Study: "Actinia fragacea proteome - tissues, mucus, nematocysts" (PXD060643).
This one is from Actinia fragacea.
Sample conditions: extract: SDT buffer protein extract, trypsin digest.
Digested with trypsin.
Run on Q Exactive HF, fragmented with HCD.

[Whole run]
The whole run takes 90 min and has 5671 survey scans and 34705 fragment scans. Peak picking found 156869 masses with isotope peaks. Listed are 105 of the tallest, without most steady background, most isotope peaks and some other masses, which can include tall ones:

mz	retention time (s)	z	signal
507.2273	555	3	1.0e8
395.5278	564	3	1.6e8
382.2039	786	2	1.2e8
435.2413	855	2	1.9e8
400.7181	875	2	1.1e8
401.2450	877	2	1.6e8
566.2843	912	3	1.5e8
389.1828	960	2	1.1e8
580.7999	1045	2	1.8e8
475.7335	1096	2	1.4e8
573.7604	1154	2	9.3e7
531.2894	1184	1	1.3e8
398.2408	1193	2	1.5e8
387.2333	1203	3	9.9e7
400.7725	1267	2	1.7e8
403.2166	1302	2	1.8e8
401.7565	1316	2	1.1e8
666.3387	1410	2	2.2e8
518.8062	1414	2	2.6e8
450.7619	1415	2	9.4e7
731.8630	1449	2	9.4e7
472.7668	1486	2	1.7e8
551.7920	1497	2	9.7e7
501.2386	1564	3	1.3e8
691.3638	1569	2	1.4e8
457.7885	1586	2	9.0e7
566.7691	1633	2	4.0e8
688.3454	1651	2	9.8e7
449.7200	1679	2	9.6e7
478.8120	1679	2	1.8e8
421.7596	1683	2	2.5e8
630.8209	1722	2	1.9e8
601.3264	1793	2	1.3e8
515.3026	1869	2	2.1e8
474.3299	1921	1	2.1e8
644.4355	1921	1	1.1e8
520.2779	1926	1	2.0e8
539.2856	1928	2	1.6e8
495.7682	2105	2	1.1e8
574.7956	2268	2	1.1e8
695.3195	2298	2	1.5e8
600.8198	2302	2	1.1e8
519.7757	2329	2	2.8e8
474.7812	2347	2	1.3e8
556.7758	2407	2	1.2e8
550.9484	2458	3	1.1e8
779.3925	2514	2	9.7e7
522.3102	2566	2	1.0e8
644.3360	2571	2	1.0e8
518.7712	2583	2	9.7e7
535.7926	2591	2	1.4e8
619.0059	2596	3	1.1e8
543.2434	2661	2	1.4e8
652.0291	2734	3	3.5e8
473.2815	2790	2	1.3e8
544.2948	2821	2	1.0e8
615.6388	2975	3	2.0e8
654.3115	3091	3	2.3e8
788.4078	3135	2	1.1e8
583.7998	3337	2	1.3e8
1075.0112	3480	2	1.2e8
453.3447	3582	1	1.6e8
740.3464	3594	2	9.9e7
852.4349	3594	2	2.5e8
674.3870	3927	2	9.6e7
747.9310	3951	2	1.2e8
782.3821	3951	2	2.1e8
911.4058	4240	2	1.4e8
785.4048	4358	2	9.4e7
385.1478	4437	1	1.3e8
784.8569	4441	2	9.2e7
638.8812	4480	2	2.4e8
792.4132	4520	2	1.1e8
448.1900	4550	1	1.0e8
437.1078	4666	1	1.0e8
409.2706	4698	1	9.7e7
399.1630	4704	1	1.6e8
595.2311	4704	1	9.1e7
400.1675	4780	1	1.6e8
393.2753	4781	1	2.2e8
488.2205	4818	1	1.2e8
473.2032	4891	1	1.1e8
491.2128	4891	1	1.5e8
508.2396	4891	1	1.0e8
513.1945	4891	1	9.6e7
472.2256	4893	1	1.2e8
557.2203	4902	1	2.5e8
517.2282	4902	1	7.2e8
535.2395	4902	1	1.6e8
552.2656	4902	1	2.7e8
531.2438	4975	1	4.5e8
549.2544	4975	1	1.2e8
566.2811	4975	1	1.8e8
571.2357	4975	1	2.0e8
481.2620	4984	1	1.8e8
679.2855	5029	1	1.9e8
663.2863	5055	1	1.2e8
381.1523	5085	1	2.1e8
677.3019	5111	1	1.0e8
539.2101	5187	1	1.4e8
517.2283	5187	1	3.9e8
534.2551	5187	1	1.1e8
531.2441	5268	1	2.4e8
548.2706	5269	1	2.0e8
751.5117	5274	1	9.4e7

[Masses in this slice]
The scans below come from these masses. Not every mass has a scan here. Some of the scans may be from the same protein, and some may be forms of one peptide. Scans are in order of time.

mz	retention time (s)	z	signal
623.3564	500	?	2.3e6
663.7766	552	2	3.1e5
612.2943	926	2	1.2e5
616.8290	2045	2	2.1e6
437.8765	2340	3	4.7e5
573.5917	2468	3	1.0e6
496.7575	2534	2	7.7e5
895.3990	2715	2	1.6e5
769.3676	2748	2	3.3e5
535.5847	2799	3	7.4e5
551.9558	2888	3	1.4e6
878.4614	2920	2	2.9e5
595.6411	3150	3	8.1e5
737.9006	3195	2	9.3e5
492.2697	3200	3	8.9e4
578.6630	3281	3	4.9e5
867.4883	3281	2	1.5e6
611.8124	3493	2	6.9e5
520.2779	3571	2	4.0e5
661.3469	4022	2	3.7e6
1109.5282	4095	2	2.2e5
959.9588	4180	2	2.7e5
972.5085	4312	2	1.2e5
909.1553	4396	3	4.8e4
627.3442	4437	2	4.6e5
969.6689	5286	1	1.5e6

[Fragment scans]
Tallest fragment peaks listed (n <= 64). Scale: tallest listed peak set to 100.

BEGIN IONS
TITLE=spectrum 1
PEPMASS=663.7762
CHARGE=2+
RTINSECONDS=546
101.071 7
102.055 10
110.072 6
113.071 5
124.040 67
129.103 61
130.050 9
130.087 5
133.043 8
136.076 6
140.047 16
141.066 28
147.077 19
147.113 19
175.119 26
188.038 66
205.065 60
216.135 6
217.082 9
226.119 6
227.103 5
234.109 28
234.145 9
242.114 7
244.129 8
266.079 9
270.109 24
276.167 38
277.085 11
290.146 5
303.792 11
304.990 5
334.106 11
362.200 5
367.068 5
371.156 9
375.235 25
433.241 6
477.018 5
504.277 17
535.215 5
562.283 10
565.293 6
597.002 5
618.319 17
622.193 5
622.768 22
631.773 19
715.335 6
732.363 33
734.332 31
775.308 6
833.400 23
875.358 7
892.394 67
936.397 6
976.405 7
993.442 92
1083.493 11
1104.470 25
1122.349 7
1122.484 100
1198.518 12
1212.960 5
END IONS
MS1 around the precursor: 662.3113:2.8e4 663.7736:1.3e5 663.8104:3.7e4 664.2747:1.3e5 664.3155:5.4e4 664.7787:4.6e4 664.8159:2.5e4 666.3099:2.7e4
First choice: GM(+15.99)ETC(+57.02)NNEVTR 0.99
Peaks accounted for:
175.119	y1
276.167	y2
375.235	y3
504.277	y4
618.319	y5
732.363	y6
892.394	y7
993.442	y8
1122.484	y9
205.065	b2
334.106	b3
715.335	y6-17
875.358	y7-17
976.405	y8-17
1104.470	y9-18
141.066	b2-64
270.109	b3-64
371.156	b4-64
631.773	precursor-64^2+
277.085	M(+15.99)E internal
102.055	Imm-E
133.043	Imm-C(cam)

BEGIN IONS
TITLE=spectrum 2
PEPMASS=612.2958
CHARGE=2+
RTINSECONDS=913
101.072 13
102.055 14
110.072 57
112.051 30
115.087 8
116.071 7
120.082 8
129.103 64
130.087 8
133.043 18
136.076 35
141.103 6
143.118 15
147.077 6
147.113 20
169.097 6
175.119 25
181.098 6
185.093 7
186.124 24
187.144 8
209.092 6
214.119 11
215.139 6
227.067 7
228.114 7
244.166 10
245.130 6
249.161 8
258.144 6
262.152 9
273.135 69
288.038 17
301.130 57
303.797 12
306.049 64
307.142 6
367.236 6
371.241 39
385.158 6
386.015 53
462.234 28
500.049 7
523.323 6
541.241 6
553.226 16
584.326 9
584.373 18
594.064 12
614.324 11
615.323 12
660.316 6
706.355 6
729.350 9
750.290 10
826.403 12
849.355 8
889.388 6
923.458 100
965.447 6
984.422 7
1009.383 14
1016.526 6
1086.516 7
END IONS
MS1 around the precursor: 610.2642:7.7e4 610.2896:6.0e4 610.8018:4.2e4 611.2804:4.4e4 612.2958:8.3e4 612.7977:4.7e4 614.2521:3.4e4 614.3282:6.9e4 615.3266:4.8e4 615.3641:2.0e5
First choice: HYPPDQDPVR 0.99
Peaks accounted for:
175.119	y1
371.241	y3
614.324	y5
729.350	y6
826.403	y7
923.458	y8
462.234	y8^2+
1086.516	y9
301.130	b2
273.135	a2
553.226	PPDQD internal
101.072	Imm-Q
110.072	Imm-H
136.076	Imm-Y

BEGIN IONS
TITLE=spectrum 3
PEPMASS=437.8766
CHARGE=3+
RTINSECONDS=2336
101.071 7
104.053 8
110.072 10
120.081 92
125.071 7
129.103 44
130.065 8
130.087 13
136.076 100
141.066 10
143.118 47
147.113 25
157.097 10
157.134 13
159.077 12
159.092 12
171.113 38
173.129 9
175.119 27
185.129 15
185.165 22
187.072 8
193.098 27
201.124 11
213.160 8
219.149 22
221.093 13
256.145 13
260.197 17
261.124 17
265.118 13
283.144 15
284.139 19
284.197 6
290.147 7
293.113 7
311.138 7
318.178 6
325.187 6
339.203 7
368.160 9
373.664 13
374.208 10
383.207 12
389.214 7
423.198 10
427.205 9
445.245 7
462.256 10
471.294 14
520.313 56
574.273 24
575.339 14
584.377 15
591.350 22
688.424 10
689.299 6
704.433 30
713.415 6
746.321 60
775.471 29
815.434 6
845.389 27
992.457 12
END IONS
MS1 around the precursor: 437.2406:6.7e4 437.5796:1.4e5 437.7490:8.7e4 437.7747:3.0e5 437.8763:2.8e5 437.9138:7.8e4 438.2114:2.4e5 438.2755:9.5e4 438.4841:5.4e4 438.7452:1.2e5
First choice: VGYFVGDFHDR 0.99
Peaks accounted for:
175.119	y1
290.147	y2
427.205	y3
574.273	y4
689.299	y5
746.321	y6
373.664	y6^2+
845.389	y7
423.198	y7^2+
992.457	y8
157.097	b2
129.103	a2
368.160	GYF internal
110.072	Imm-H
120.081	Imm-F
136.076	Imm-Y

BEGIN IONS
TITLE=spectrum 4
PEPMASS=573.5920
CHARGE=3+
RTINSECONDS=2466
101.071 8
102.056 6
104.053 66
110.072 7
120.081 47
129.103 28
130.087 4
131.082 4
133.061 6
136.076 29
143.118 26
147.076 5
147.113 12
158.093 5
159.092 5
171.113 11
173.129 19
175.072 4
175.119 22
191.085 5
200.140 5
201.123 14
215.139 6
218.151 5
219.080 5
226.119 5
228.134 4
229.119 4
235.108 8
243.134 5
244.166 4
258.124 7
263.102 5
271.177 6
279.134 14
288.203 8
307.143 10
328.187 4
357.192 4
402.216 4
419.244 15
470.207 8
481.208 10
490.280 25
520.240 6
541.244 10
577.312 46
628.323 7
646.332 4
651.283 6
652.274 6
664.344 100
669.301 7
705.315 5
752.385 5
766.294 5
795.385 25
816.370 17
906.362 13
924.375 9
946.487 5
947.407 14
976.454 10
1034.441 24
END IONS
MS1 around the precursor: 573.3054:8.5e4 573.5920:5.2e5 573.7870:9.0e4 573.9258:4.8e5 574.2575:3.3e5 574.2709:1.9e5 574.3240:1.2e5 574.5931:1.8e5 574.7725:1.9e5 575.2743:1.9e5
First choice: FDKEMDGTMSSAMLR 0.99
Peaks accounted for:
175.119	y1
288.203	y2
419.244	y3
490.280	y4
577.312	y5
664.344	y6
795.385	y7
263.102	b2
520.240	b4
651.283	b5
924.375	b8
158.093	y1-17
271.177	y2-17
402.216	y3-17
646.332	y6-18
906.362	b8-18
235.108	a2
147.076	SS-28 internal
175.072	SS internal
191.085	MS-28 internal
219.080	MS internal
102.056	Imm-E
104.053	Imm-M
120.081	Imm-F

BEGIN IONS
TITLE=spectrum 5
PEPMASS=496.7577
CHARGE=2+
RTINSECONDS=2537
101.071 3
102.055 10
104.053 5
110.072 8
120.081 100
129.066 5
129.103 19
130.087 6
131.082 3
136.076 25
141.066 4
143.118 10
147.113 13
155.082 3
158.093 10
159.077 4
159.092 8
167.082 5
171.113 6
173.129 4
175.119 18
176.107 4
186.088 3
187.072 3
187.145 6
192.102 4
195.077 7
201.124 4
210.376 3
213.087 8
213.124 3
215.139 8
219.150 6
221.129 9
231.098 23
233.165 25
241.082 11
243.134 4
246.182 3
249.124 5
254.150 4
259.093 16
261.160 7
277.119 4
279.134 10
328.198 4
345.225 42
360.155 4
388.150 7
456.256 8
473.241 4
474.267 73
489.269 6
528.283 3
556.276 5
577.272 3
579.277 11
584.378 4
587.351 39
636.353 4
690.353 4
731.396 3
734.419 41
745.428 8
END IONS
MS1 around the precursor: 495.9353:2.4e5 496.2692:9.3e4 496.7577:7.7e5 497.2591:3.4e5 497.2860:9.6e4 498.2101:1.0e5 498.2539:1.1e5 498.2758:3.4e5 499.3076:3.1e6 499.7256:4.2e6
First choice: EEFIEGLR 0.99
Peaks accounted for:
175.119	y1
345.225	y3
474.267	y4
587.351	y5
734.419	y6
259.093	b2
158.093	y1-17
328.198	y3-17
456.256	y4-18
241.082	b2-18
388.150	b3-18
102.055	a1
231.098	a2
143.118	GL-28 internal
159.077	EG-28 internal
171.113	GL internal
187.072	EG internal
215.139	IE-28 internal
233.165	FI-28 internal
243.134	IE internal
249.124	EF-28 internal
261.160	FI internal
277.119	EF internal
120.081	Imm-F

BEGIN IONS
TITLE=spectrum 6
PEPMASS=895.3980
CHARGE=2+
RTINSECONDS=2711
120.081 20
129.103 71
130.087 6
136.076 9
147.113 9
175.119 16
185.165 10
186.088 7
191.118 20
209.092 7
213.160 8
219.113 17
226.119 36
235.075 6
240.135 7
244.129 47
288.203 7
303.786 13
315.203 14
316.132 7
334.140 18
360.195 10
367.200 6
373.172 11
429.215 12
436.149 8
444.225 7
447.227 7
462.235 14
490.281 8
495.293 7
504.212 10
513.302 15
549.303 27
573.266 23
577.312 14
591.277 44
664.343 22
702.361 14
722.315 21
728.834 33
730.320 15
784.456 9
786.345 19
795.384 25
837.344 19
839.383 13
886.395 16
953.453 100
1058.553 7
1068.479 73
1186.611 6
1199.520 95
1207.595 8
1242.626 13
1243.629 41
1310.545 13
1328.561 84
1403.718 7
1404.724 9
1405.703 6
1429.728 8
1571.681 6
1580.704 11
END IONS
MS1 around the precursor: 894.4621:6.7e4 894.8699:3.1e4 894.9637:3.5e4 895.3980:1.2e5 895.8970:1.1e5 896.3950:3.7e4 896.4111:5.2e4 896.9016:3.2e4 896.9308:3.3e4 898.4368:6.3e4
Against scan 4, this peptide measures about 71.03 Da heavier. The peaks in common include that scan's y1, y2, y4, y5, y6 and y7. Shifted by that mass: that scan's b4 to 591.277 (b5 here), b5 to 722.315 (b6 here).
First choice: AFDKEMDGTMSSAMLR 0.99
Peaks accounted for:
175.119	y1
288.203	y2
490.281	y4
577.312	y5
664.343	y6
795.384	y7
953.453	y9
1068.479	y10
1199.520	y11
1328.561	y12
728.834	y13^2+
1571.681	y14
786.345	y14^2+
219.113	b2
334.140	b3
462.235	b4
591.277	b5
722.315	b6
837.344	b7
1310.545	y12-18
316.132	b3-18
444.225	b4-18
573.266	b5-18
191.118	a2
886.395	precursor-18^2+
244.129	DK internal
373.172	DKE internal
504.212	DKEM internal
120.081	Imm-F

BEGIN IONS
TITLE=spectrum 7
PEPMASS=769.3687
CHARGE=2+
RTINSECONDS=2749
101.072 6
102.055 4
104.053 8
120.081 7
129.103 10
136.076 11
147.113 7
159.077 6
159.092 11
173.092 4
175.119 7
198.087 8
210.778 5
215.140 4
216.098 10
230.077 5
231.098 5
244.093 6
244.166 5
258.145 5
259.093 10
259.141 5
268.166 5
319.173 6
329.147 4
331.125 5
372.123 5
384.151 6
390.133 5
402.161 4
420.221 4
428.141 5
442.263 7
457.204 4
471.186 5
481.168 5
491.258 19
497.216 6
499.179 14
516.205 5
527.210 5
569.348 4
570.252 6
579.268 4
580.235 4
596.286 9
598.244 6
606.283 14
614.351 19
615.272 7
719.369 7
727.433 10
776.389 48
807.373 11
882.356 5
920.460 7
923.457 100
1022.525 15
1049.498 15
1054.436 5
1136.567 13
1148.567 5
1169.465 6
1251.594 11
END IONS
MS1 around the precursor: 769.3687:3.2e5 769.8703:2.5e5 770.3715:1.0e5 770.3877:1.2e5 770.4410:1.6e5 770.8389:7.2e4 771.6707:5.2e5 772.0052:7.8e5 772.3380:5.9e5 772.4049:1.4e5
First choice: ASGADNVFGLDATSGR 0.99
Peaks accounted for:
175.119	y1
319.173	y3
420.221	y4
491.258	y5
606.283	y6
719.369	y7
776.389	y8
923.457	y9
1022.525	y10
1136.567	y11
1251.594	y12
159.077	b2
216.098	b3
402.161	b5
516.205	b6
615.272	b7
198.087	b3-18
384.151	b5-18
499.179	b6-17
598.244	b7-17
173.092	AT internal
230.077	DN internal
244.093	GAD internal
329.147	DNV internal
331.125	SGAD internal
120.081	Imm-F

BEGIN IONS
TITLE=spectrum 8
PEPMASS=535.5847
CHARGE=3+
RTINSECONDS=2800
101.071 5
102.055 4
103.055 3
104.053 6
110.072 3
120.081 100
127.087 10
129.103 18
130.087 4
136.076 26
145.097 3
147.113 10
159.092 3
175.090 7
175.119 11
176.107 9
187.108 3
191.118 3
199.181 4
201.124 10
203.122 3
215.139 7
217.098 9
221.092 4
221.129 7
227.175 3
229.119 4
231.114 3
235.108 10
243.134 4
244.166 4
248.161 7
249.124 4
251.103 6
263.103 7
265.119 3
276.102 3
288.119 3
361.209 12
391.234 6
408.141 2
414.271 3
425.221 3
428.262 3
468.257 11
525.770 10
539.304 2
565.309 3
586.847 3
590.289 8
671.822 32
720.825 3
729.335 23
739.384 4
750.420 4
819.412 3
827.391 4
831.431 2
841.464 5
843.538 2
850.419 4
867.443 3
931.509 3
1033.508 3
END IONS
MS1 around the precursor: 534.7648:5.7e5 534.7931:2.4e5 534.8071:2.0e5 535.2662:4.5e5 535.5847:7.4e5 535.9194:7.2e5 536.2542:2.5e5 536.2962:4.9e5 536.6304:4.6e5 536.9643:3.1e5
First choice: FDYEDVDRYNLR 0.99
Peaks accounted for:
175.119	y1
565.309	y4
361.209	y5^2+
468.257	y7^2+
525.770	y8^2+
590.289	y9^2+
671.822	y10^2+
729.335	y11^2+
263.103	b2
819.412	y6-17
1033.508	y8-17
720.825	y11-17^2+
235.108	a2
408.141	DYE internal
102.055	Imm-E
120.081	Imm-F
136.076	Imm-Y

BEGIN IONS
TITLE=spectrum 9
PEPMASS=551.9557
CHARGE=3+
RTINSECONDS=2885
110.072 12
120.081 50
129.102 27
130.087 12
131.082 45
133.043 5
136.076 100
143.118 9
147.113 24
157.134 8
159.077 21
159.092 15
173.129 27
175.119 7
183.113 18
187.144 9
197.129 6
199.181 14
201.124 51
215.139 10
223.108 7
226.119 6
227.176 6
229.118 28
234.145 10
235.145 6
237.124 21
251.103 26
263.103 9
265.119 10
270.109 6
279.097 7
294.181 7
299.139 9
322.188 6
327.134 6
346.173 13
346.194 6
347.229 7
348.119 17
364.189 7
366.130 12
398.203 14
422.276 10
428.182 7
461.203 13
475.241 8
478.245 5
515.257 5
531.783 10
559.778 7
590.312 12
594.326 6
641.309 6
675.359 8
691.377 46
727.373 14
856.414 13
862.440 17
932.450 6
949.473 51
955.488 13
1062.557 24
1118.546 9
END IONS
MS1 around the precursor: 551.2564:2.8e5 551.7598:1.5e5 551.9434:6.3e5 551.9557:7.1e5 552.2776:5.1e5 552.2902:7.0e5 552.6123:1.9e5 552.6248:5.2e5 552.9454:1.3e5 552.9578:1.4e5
First choice: LDYSIISGNPGDKFK 0.99
Peaks accounted for:
147.113	y1
294.181	y2
422.276	y3
594.326	y5
691.377	y6
346.194	y6^2+
862.440	y8
949.473	y9
475.241	y9^2+
1062.557	y10
531.783	y10^2+
229.118	b2
129.102	y1-18
130.087	y1-17
932.450	y9-17
461.203	b4-18
201.124	a2
364.189	a3
199.181	II-28 internal
223.108	YS-28 internal
227.176	II internal
251.103	YS internal
270.109	PGD internal
279.097	DY internal
348.119	DYS-18 internal
366.130	DYS internal
398.203	PGDK internal
120.081	Imm-F
136.076	Imm-Y
Further peaks fit a co-eluting peptide: SALTYYVEHGADLSK/3 at m/z 551.94, with b2 159.077, y2 234.145, y3 347.229, y6 590.312, y7 727.373, y8 856.414, y9 955.488, y10 1118.546

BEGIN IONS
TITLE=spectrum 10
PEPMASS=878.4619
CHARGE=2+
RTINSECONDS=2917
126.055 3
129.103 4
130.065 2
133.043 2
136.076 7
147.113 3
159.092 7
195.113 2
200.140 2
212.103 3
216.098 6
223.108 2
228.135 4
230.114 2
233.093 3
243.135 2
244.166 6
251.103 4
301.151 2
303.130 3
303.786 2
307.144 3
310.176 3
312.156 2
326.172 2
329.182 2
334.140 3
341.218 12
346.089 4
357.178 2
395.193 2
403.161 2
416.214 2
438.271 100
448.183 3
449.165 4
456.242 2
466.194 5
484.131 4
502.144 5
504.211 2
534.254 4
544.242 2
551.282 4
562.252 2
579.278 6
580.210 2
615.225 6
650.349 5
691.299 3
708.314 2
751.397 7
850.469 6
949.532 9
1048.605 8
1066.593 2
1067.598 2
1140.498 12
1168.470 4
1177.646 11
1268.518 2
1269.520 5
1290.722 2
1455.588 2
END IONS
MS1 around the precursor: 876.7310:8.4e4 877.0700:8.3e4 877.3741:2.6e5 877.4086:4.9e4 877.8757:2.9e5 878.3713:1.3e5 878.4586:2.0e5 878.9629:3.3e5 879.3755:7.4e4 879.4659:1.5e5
First choice: YSTNIEVVVTPDPPPK 0.99
Peaks accounted for:
147.113	y1
244.166	y2
341.218	y3
438.271	y4
650.349	y6
751.397	y7
850.469	y8
949.532	y9
1048.605	y10
1177.646	y11
1290.722	y12
251.103	b2
466.194	b4
579.278	b5
708.314	b6
129.103	y1-18
233.093	b2-18
334.140	b3-18
448.183	b4-18
449.165	b4-17
562.252	b5-17
691.299	b6-17
223.108	a2
551.282	a5
195.113	PP internal
200.140	NI-28 internal
216.098	TN internal
228.135	NI internal
243.135	IE internal
303.130	STN internal
329.182	TNI internal
357.178	NIE internal
416.214	STNI internal
456.242	NIEV internal
136.076	Imm-Y

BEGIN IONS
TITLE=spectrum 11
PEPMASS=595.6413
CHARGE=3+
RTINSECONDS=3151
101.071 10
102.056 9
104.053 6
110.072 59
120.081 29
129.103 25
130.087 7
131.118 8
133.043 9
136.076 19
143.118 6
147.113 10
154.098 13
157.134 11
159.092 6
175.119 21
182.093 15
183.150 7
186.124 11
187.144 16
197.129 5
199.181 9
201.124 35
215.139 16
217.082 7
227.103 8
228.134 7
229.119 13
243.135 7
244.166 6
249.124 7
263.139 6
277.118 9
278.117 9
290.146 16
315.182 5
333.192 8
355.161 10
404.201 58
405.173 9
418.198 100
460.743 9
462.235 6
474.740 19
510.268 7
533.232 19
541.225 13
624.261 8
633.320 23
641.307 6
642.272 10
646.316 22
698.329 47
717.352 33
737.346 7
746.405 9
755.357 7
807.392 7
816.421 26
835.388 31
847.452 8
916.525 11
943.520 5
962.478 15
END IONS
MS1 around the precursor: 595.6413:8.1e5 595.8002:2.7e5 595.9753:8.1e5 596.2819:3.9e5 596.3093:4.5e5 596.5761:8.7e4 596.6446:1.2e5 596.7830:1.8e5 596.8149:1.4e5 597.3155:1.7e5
First choice: LTPEQADTIVALQDDR 0.99
Peaks accounted for:
175.119	y1
290.146	y2
405.173	y3
533.232	y4
646.316	y5
717.352	y6
816.421	y7
215.139	b2
755.357	b7
197.129	b2-18
737.346	b7-18
187.144	a2
101.071	Imm-Q
102.056	Imm-E

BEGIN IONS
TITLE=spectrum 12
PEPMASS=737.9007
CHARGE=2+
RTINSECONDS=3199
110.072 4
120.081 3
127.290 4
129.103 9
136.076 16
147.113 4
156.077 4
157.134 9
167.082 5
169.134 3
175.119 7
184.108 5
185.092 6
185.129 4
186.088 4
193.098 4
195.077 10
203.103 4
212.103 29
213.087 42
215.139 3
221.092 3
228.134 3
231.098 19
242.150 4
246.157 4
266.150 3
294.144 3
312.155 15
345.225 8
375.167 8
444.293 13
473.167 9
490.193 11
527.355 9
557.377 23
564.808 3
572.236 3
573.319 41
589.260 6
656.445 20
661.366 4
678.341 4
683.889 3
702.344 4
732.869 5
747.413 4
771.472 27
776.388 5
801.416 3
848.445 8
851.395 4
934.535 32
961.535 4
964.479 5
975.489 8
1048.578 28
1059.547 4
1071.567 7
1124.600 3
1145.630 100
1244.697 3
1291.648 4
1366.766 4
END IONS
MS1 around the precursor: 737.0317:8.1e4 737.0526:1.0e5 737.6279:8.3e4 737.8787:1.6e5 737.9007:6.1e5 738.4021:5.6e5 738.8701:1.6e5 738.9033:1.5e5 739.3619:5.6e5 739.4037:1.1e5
First choice: ETVPNYDVIVVAR 0.99
Peaks accounted for:
175.119	y1
246.157	y2
345.225	y3
444.293	y4
557.377	y5
656.445	y6
771.472	y7
934.535	y8
1048.578	y9
1145.630	y10
573.319	y10^2+
1244.697	y11
231.098	b2
564.808	y10-17^2+
213.087	b2-18
312.155	b3-18
203.103	a2
184.108	PN-28 internal
212.103	PN internal
375.167	PNY internal
490.193	PNYD internal
589.260	PNYDV internal
702.344	PNYDVI internal
136.076	Imm-Y

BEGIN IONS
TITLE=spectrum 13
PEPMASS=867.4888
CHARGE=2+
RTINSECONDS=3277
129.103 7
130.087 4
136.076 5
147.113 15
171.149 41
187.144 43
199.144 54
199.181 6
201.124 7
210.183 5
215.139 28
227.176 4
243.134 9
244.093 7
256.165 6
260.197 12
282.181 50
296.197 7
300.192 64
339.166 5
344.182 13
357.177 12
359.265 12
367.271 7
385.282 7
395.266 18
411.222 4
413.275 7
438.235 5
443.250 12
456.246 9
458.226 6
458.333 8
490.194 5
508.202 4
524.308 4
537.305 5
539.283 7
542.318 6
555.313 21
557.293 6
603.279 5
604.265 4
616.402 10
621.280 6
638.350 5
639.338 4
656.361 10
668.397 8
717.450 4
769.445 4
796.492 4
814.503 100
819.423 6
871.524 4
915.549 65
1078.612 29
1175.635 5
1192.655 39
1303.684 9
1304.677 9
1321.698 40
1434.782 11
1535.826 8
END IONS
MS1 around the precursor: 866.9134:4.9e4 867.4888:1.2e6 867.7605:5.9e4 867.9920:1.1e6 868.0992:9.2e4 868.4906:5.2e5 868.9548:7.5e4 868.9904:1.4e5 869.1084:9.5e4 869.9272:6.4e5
First choice: VVTIENYTPTGTVVIK 0.99
Peaks accounted for:
147.113	y1
260.197	y2
359.265	y3
458.333	y4
616.402	y6
717.450	y7
814.503	y8
915.549	y9
1078.612	y10
1192.655	y11
1321.698	y12
1434.782	y13
1535.826	y14
199.144	b2
300.192	b3
413.275	b4
542.318	b5
656.361	b6
819.423	b7
129.103	y1-18
130.087	y1-17
796.492	y8-18
1175.635	y11-17
1303.684	y12-18
1304.677	y12-17
282.181	b3-18
395.266	b4-18
524.308	b5-18
638.350	b6-18
639.338	b6-17
171.149	a2
385.282	a4
187.144	TI-28 internal
201.124	VT internal
215.139	TI internal
243.134	IE internal
244.093	EN internal
339.166	IEN-18 internal
344.182	TIE internal
357.177	IEN internal
443.250	VTIE internal
456.246	PTGTV internal
458.226	TIEN internal
508.202	ENYT internal
555.313	PTGTVV internal
136.076	Imm-Y

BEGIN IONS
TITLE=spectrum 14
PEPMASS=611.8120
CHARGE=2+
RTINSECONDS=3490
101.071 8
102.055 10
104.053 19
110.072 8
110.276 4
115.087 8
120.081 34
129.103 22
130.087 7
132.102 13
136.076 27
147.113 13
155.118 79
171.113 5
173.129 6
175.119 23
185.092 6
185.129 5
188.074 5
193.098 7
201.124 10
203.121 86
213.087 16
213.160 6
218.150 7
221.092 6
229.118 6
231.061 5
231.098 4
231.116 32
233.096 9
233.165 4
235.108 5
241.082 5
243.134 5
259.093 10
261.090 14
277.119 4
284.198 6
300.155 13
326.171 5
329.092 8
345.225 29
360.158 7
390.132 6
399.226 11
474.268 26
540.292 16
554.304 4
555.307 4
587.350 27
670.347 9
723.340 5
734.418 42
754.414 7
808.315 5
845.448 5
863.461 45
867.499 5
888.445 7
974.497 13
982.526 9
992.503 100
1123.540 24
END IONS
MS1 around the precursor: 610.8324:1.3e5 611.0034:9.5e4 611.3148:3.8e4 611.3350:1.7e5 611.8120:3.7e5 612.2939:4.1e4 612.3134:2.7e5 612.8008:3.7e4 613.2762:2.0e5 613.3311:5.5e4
Relative to scan 5, the neutral mass is about 230.11 Da heavier. Recurring here: that scan's y1, y3, y4, y5 and y6.
First choice: VMEEFIEGLR 0.99
Peaks accounted for:
175.119	y1
345.225	y3
474.268	y4
587.350	y5
734.418	y6
863.461	y7
992.503	y8
1123.540	y9
231.116	b2
360.158	b3
845.448	y7-18
974.497	y8-18
203.121	a2
171.113	GL internal
231.098	EE-28 internal
233.096	ME-28 internal
241.082	EE-18 internal
243.134	IE internal
259.093	EE internal
261.090	ME internal
277.119	EF internal
300.155	IEG internal
390.132	MEE internal
102.055	Imm-E
104.053	Imm-M
120.081	Imm-F

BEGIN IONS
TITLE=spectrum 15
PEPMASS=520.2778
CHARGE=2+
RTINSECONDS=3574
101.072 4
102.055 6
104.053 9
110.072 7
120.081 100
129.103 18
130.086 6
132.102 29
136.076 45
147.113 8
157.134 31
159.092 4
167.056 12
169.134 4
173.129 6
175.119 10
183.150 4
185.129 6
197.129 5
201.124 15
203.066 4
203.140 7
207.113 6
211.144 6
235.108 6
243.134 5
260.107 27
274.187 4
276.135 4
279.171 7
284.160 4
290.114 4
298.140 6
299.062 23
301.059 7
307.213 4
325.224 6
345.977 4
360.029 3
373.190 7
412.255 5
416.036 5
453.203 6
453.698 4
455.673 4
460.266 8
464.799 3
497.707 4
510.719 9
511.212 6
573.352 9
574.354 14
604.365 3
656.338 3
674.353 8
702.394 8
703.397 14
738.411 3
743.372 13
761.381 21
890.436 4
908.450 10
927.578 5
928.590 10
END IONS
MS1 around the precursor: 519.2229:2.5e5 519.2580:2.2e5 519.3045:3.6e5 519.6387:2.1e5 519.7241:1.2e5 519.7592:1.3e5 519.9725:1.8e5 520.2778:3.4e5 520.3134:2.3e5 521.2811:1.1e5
First choice: KPVSFDSFL 0.99
Peaks accounted for:
132.102	y1
279.171	y2
325.224	b3
412.255	b4
674.353	b6
761.381	b7
908.450	b8
307.213	b3-18
656.338	b6-18
743.372	b7-18
890.436	b8-18
284.160	PVS internal
120.081	Imm-F

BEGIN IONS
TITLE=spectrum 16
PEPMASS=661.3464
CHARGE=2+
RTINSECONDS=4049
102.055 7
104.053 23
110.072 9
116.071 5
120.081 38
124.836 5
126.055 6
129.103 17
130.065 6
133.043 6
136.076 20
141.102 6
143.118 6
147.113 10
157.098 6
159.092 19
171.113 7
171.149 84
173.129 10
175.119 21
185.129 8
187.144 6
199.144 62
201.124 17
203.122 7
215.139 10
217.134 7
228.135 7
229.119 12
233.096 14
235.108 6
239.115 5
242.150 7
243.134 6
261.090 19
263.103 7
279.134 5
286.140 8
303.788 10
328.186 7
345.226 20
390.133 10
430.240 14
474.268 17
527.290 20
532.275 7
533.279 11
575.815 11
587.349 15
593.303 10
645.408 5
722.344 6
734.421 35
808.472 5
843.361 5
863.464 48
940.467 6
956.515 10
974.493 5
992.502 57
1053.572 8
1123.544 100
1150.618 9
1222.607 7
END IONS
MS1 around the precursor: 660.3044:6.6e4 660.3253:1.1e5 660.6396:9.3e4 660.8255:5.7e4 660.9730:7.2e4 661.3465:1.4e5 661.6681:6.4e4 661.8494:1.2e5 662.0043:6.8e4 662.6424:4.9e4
Relative to scan 14, the neutral mass is about 99.07 Da heavier. Shared peaks include scan 14's y1, y3, y4, y5, y6, y7, y8 and y9.
First choice: VVMEEFIEGLR 0.99
Peaks accounted for:
175.119	y1
345.226	y3
474.268	y4
587.349	y5
734.421	y6
863.464	y7
992.502	y8
1123.544	y9
1222.607	y10
199.144	b2
974.493	y8-18
171.149	a2
143.118	GL-28 internal
171.113	GL internal
215.139	IE-28 internal
233.096	ME-28 internal
243.134	IE internal
261.090	ME internal
390.133	MEE internal
102.055	Imm-E
104.053	Imm-M
120.081	Imm-F

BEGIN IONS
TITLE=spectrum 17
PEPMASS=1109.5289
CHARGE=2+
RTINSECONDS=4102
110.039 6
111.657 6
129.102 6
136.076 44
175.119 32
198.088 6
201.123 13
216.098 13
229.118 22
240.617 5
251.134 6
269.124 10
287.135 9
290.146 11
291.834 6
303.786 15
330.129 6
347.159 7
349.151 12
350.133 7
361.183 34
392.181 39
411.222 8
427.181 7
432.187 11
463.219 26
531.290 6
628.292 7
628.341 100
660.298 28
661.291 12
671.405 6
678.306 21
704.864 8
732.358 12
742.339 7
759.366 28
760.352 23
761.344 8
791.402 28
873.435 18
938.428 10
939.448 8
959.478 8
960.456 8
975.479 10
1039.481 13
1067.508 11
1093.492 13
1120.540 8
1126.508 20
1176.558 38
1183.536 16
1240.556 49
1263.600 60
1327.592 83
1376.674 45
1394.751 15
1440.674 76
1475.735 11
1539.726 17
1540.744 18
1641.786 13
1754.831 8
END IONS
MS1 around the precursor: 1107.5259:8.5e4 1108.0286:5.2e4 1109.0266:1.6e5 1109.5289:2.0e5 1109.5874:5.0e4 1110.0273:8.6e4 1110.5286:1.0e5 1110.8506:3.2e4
First choice: not identified

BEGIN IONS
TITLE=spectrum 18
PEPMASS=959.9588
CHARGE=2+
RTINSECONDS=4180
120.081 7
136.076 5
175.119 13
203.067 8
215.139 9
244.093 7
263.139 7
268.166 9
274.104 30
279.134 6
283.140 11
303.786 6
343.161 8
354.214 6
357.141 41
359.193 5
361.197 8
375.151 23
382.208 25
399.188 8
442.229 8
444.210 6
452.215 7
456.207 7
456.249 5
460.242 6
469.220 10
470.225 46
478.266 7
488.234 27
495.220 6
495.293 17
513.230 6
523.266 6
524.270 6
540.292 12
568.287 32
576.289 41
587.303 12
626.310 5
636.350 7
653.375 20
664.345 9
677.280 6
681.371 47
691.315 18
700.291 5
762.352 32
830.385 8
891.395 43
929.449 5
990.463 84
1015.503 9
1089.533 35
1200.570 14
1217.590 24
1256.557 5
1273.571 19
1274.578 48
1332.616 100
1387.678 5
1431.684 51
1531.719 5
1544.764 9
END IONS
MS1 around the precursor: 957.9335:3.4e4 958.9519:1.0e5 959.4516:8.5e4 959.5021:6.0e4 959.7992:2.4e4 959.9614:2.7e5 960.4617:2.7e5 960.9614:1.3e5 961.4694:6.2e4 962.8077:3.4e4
First choice: SDATLVDQVVEADSQWR 0.99
Peaks accounted for:
175.119	y1
361.197	y2
576.289	y4
691.315	y5
762.352	y6
891.395	y7
990.463	y8
1089.533	y9
1217.590	y10
1332.616	y11
1431.684	y12
1544.764	y13
203.067	b2
274.104	b3
375.151	b4
488.234	b5
587.303	b6
830.385	b8
929.449	b9
1200.570	y10-17
357.141	b4-18
470.225	b5-18
460.242	a5
215.139	TL internal
244.093	DQ internal
343.161	VDQ internal
442.229	VDQV internal

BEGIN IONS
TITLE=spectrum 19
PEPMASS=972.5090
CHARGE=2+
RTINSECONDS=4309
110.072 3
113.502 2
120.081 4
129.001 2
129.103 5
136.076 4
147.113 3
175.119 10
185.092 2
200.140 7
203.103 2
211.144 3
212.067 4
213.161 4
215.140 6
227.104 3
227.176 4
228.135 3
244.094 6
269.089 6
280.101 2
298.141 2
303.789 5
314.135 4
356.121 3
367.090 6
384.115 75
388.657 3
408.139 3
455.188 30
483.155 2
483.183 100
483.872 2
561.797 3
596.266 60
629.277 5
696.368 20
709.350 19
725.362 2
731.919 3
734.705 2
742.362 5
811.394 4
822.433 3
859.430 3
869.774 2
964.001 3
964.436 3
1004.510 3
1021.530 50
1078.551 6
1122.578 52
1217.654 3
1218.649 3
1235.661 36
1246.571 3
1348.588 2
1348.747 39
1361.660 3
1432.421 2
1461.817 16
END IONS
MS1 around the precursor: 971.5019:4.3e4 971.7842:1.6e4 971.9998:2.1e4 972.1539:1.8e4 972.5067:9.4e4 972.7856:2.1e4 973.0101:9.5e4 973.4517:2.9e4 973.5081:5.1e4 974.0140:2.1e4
First choice: N(-17.03)NGDVILLTPLDYETKR 0.35 / NN(-17.03)GDVILLTPLDYETKR 0.35 / none of these 0.30
The fragments leave the site open.
Peaks accounted for (top candidate):
175.119	y1
696.368	y5
811.394	y6
1021.530	y8
1122.578	y9
561.797	y9^2+
1235.661	y10
1348.747	y11
1461.817	y12
212.067	b2
269.089	b3
384.115	b4
483.183	b5
596.266	b6
709.350	b7
822.433	b8
1004.510	y8-17
1217.654	y10-18
1218.649	y10-17
367.090	b4-17
356.121	a4
455.188	a5
964.001	precursor-17^2+
211.144	PL internal
213.161	VI internal
215.140	LT internal
227.176	IL internal
408.139	DYE internal
136.076	Imm-Y

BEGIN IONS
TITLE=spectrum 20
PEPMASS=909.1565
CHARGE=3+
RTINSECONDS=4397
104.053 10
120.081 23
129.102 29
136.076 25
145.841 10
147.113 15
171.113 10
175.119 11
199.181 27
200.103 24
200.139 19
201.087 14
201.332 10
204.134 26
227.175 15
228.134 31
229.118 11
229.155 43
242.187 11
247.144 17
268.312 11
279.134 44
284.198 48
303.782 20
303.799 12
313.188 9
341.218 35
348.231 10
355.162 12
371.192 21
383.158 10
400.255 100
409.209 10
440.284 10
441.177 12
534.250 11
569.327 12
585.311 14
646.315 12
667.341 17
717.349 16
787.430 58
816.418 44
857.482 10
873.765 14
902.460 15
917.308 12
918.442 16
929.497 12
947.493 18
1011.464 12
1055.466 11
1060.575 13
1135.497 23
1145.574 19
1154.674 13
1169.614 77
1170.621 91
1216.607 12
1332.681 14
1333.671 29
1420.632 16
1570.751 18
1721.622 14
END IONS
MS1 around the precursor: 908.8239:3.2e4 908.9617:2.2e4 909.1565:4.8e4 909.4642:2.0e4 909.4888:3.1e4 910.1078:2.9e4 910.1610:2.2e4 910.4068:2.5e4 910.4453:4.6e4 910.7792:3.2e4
First choice: NLLVSLGDKLTPEQADTIVALQDDR via the M+1 peak 0.90
Peaks accounted for:
175.119	y1
646.315	y5
717.349	y6
816.418	y7
929.497	y8
1145.574	y10
1216.607	y11
1570.751	y14
228.134	b2
341.218	b3
440.284	b4
1154.674	b11
569.327	b11-17^2+
200.139	a2

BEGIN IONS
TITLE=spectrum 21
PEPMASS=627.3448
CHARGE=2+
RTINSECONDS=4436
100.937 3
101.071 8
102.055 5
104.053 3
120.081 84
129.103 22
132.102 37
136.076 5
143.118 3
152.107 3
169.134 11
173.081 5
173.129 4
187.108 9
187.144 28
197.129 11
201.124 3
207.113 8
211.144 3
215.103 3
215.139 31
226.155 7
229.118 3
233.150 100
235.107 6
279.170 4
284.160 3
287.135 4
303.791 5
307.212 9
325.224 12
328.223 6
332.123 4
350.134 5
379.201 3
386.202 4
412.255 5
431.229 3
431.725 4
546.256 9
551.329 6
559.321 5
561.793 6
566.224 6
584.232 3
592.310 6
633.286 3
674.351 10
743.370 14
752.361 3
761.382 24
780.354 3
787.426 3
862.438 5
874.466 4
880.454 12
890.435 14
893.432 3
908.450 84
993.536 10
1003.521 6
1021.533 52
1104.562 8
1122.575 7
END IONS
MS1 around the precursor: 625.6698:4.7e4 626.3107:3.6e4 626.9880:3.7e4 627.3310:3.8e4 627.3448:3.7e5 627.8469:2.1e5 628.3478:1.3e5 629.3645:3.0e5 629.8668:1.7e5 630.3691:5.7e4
Relative to scan 15, this peptide measures about 214.13 Da heavier. Recurring here: scan 15's b3, b4, b6, b7, b8 and y1.
First choice: KPVSFDSFLTL 0.99
Peaks accounted for:
132.102	y1
233.150	y2
226.155	b2
325.224	b3
412.255	b4
559.321	b5
674.351	b6
761.382	b7
908.450	b8
1021.533	b9
1122.575	b10
561.793	b10^2+
215.139	y2-18
328.223	y3-18
307.212	b3-18
743.370	b7-18
890.435	b8-18
1003.521	b9-18
1104.562	b10-18
880.454	a8
993.536	a9
169.134	PV-28 internal
187.108	VS internal
197.129	PV internal
207.113	SF-28 internal
235.107	SF internal
284.160	PVS internal
332.123	SFD-18 internal
350.134	SFD internal
431.229	PVSF internal
546.256	PVSFD internal
633.286	PVSFDS internal
120.081	Imm-F

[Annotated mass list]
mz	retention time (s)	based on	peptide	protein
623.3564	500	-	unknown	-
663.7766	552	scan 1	GM(+15.99)ETC(+57.02)NNEVTR	serine--tRNA ligase (A0A6P8IA72)
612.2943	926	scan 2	HYPPDQDPVR	Protocadherin-like protein (A0A6P8IZC5)
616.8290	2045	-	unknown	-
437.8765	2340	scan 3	VGYFVGDFHDR	Protocadherin-like protein (A0A6P8IZC5)
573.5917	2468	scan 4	FDKEMDGTMSSAMLR	Myosin light chain 3, skeletal muscle isoform-like (A0A6P8IYH4)
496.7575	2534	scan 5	EEFIEGLR	Myosin light chain 3, skeletal muscle isoform-like (A0A6P8IYH4)
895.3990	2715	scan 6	AFDKEMDGTMSSAMLR	Myosin light chain 3, skeletal muscle isoform-like (A0A6P8IYH4)
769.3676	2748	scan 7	ASGADNVFGLDATSGR	Protocadherin-like protein (A0A6P8IZC5)
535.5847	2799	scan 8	FDYEDVDRYNLR	Protocadherin-like protein (A0A6P8IZC5)
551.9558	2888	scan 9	LDYSIISGNPGDKFK	Protocadherin-like protein (A0A6P8IZC5)
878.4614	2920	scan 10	YSTNIEVVVTPDPPPK	Protocadherin-like protein (A0A6P8IZC5)
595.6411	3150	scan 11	LTPEQADTIVALQDDR	Myosin light chain 3, skeletal muscle isoform-like (A0A6P8IYH4)
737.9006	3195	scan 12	ETVPNYDVIVVAR	Protocadherin-like protein (A0A6P8IZC5)
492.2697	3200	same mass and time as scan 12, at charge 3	ETVPNYDVIVVAR	Protocadherin-like protein (A0A6P8IZC5)
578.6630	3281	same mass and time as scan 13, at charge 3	VVTIENYTPTGTVVIK	Protocadherin-like protein (A0A6P8IZC5)
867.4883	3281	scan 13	VVTIENYTPTGTVVIK	Protocadherin-like protein (A0A6P8IZC5)
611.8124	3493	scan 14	VMEEFIEGLR	Myosin light chain 3, skeletal muscle isoform-like (A0A6P8IYH4)
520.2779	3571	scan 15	KPVSFDSFL	Myosin light chain 3, skeletal muscle isoform-like (A0A6P8IYH4)
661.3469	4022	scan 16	VVMEEFIEGLR	Myosin light chain 3, skeletal muscle isoform-like (A0A6P8IYH4)
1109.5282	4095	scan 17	unknown	-
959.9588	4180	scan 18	SDATLVDQVVEADSQWR	serine--tRNA ligase (A0A6P8IA72)
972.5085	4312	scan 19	N(-17.03)NGDVILLTPLDYETKR (only a guess)	Protocadherin-like protein (A0A6P8IZC5), if the peptide is right
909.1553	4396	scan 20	NLLVSLGDKLTPEQADTIVALQDDR via the M+1 peak	Myosin light chain 3, skeletal muscle isoform-like (A0A6P8IYH4)
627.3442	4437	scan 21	KPVSFDSFLTL	Myosin light chain 3, skeletal muscle isoform-like (A0A6P8IYH4)
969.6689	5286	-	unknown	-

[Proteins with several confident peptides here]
- Scans 1 and 18: 2 peptides of serine--tRNA ligase (LOC116300296, A0A6P8IA72, Actinia tenebrosa). These scans cover residues 28-44 and 114-124 of its 510 residues.
- Scans 2, 3, 7, 8, 9, 10, 12 and 13: 8 peptides of Protocadherin-like protein (LOC116305383, A0A6P8IZC5, Actinia tenebrosa). These scans cover residues 707-722, 729-740, 1097-1112, 1702-1711, 1946-1960, 2432-2447, 2614-2626 and 3419-3429 of its 4373 residues. Scan 19 may belong here too.
- Scans 4, 5, 6, 11, 14, 15, 16, 20 and 21: 9 peptides of Myosin light chain 3, skeletal muscle isoform-like (LOC116306322, A0A6P8IYH4, Actinia tenebrosa). These scans cover residues 58-68 and 78-129 of its 144 residues.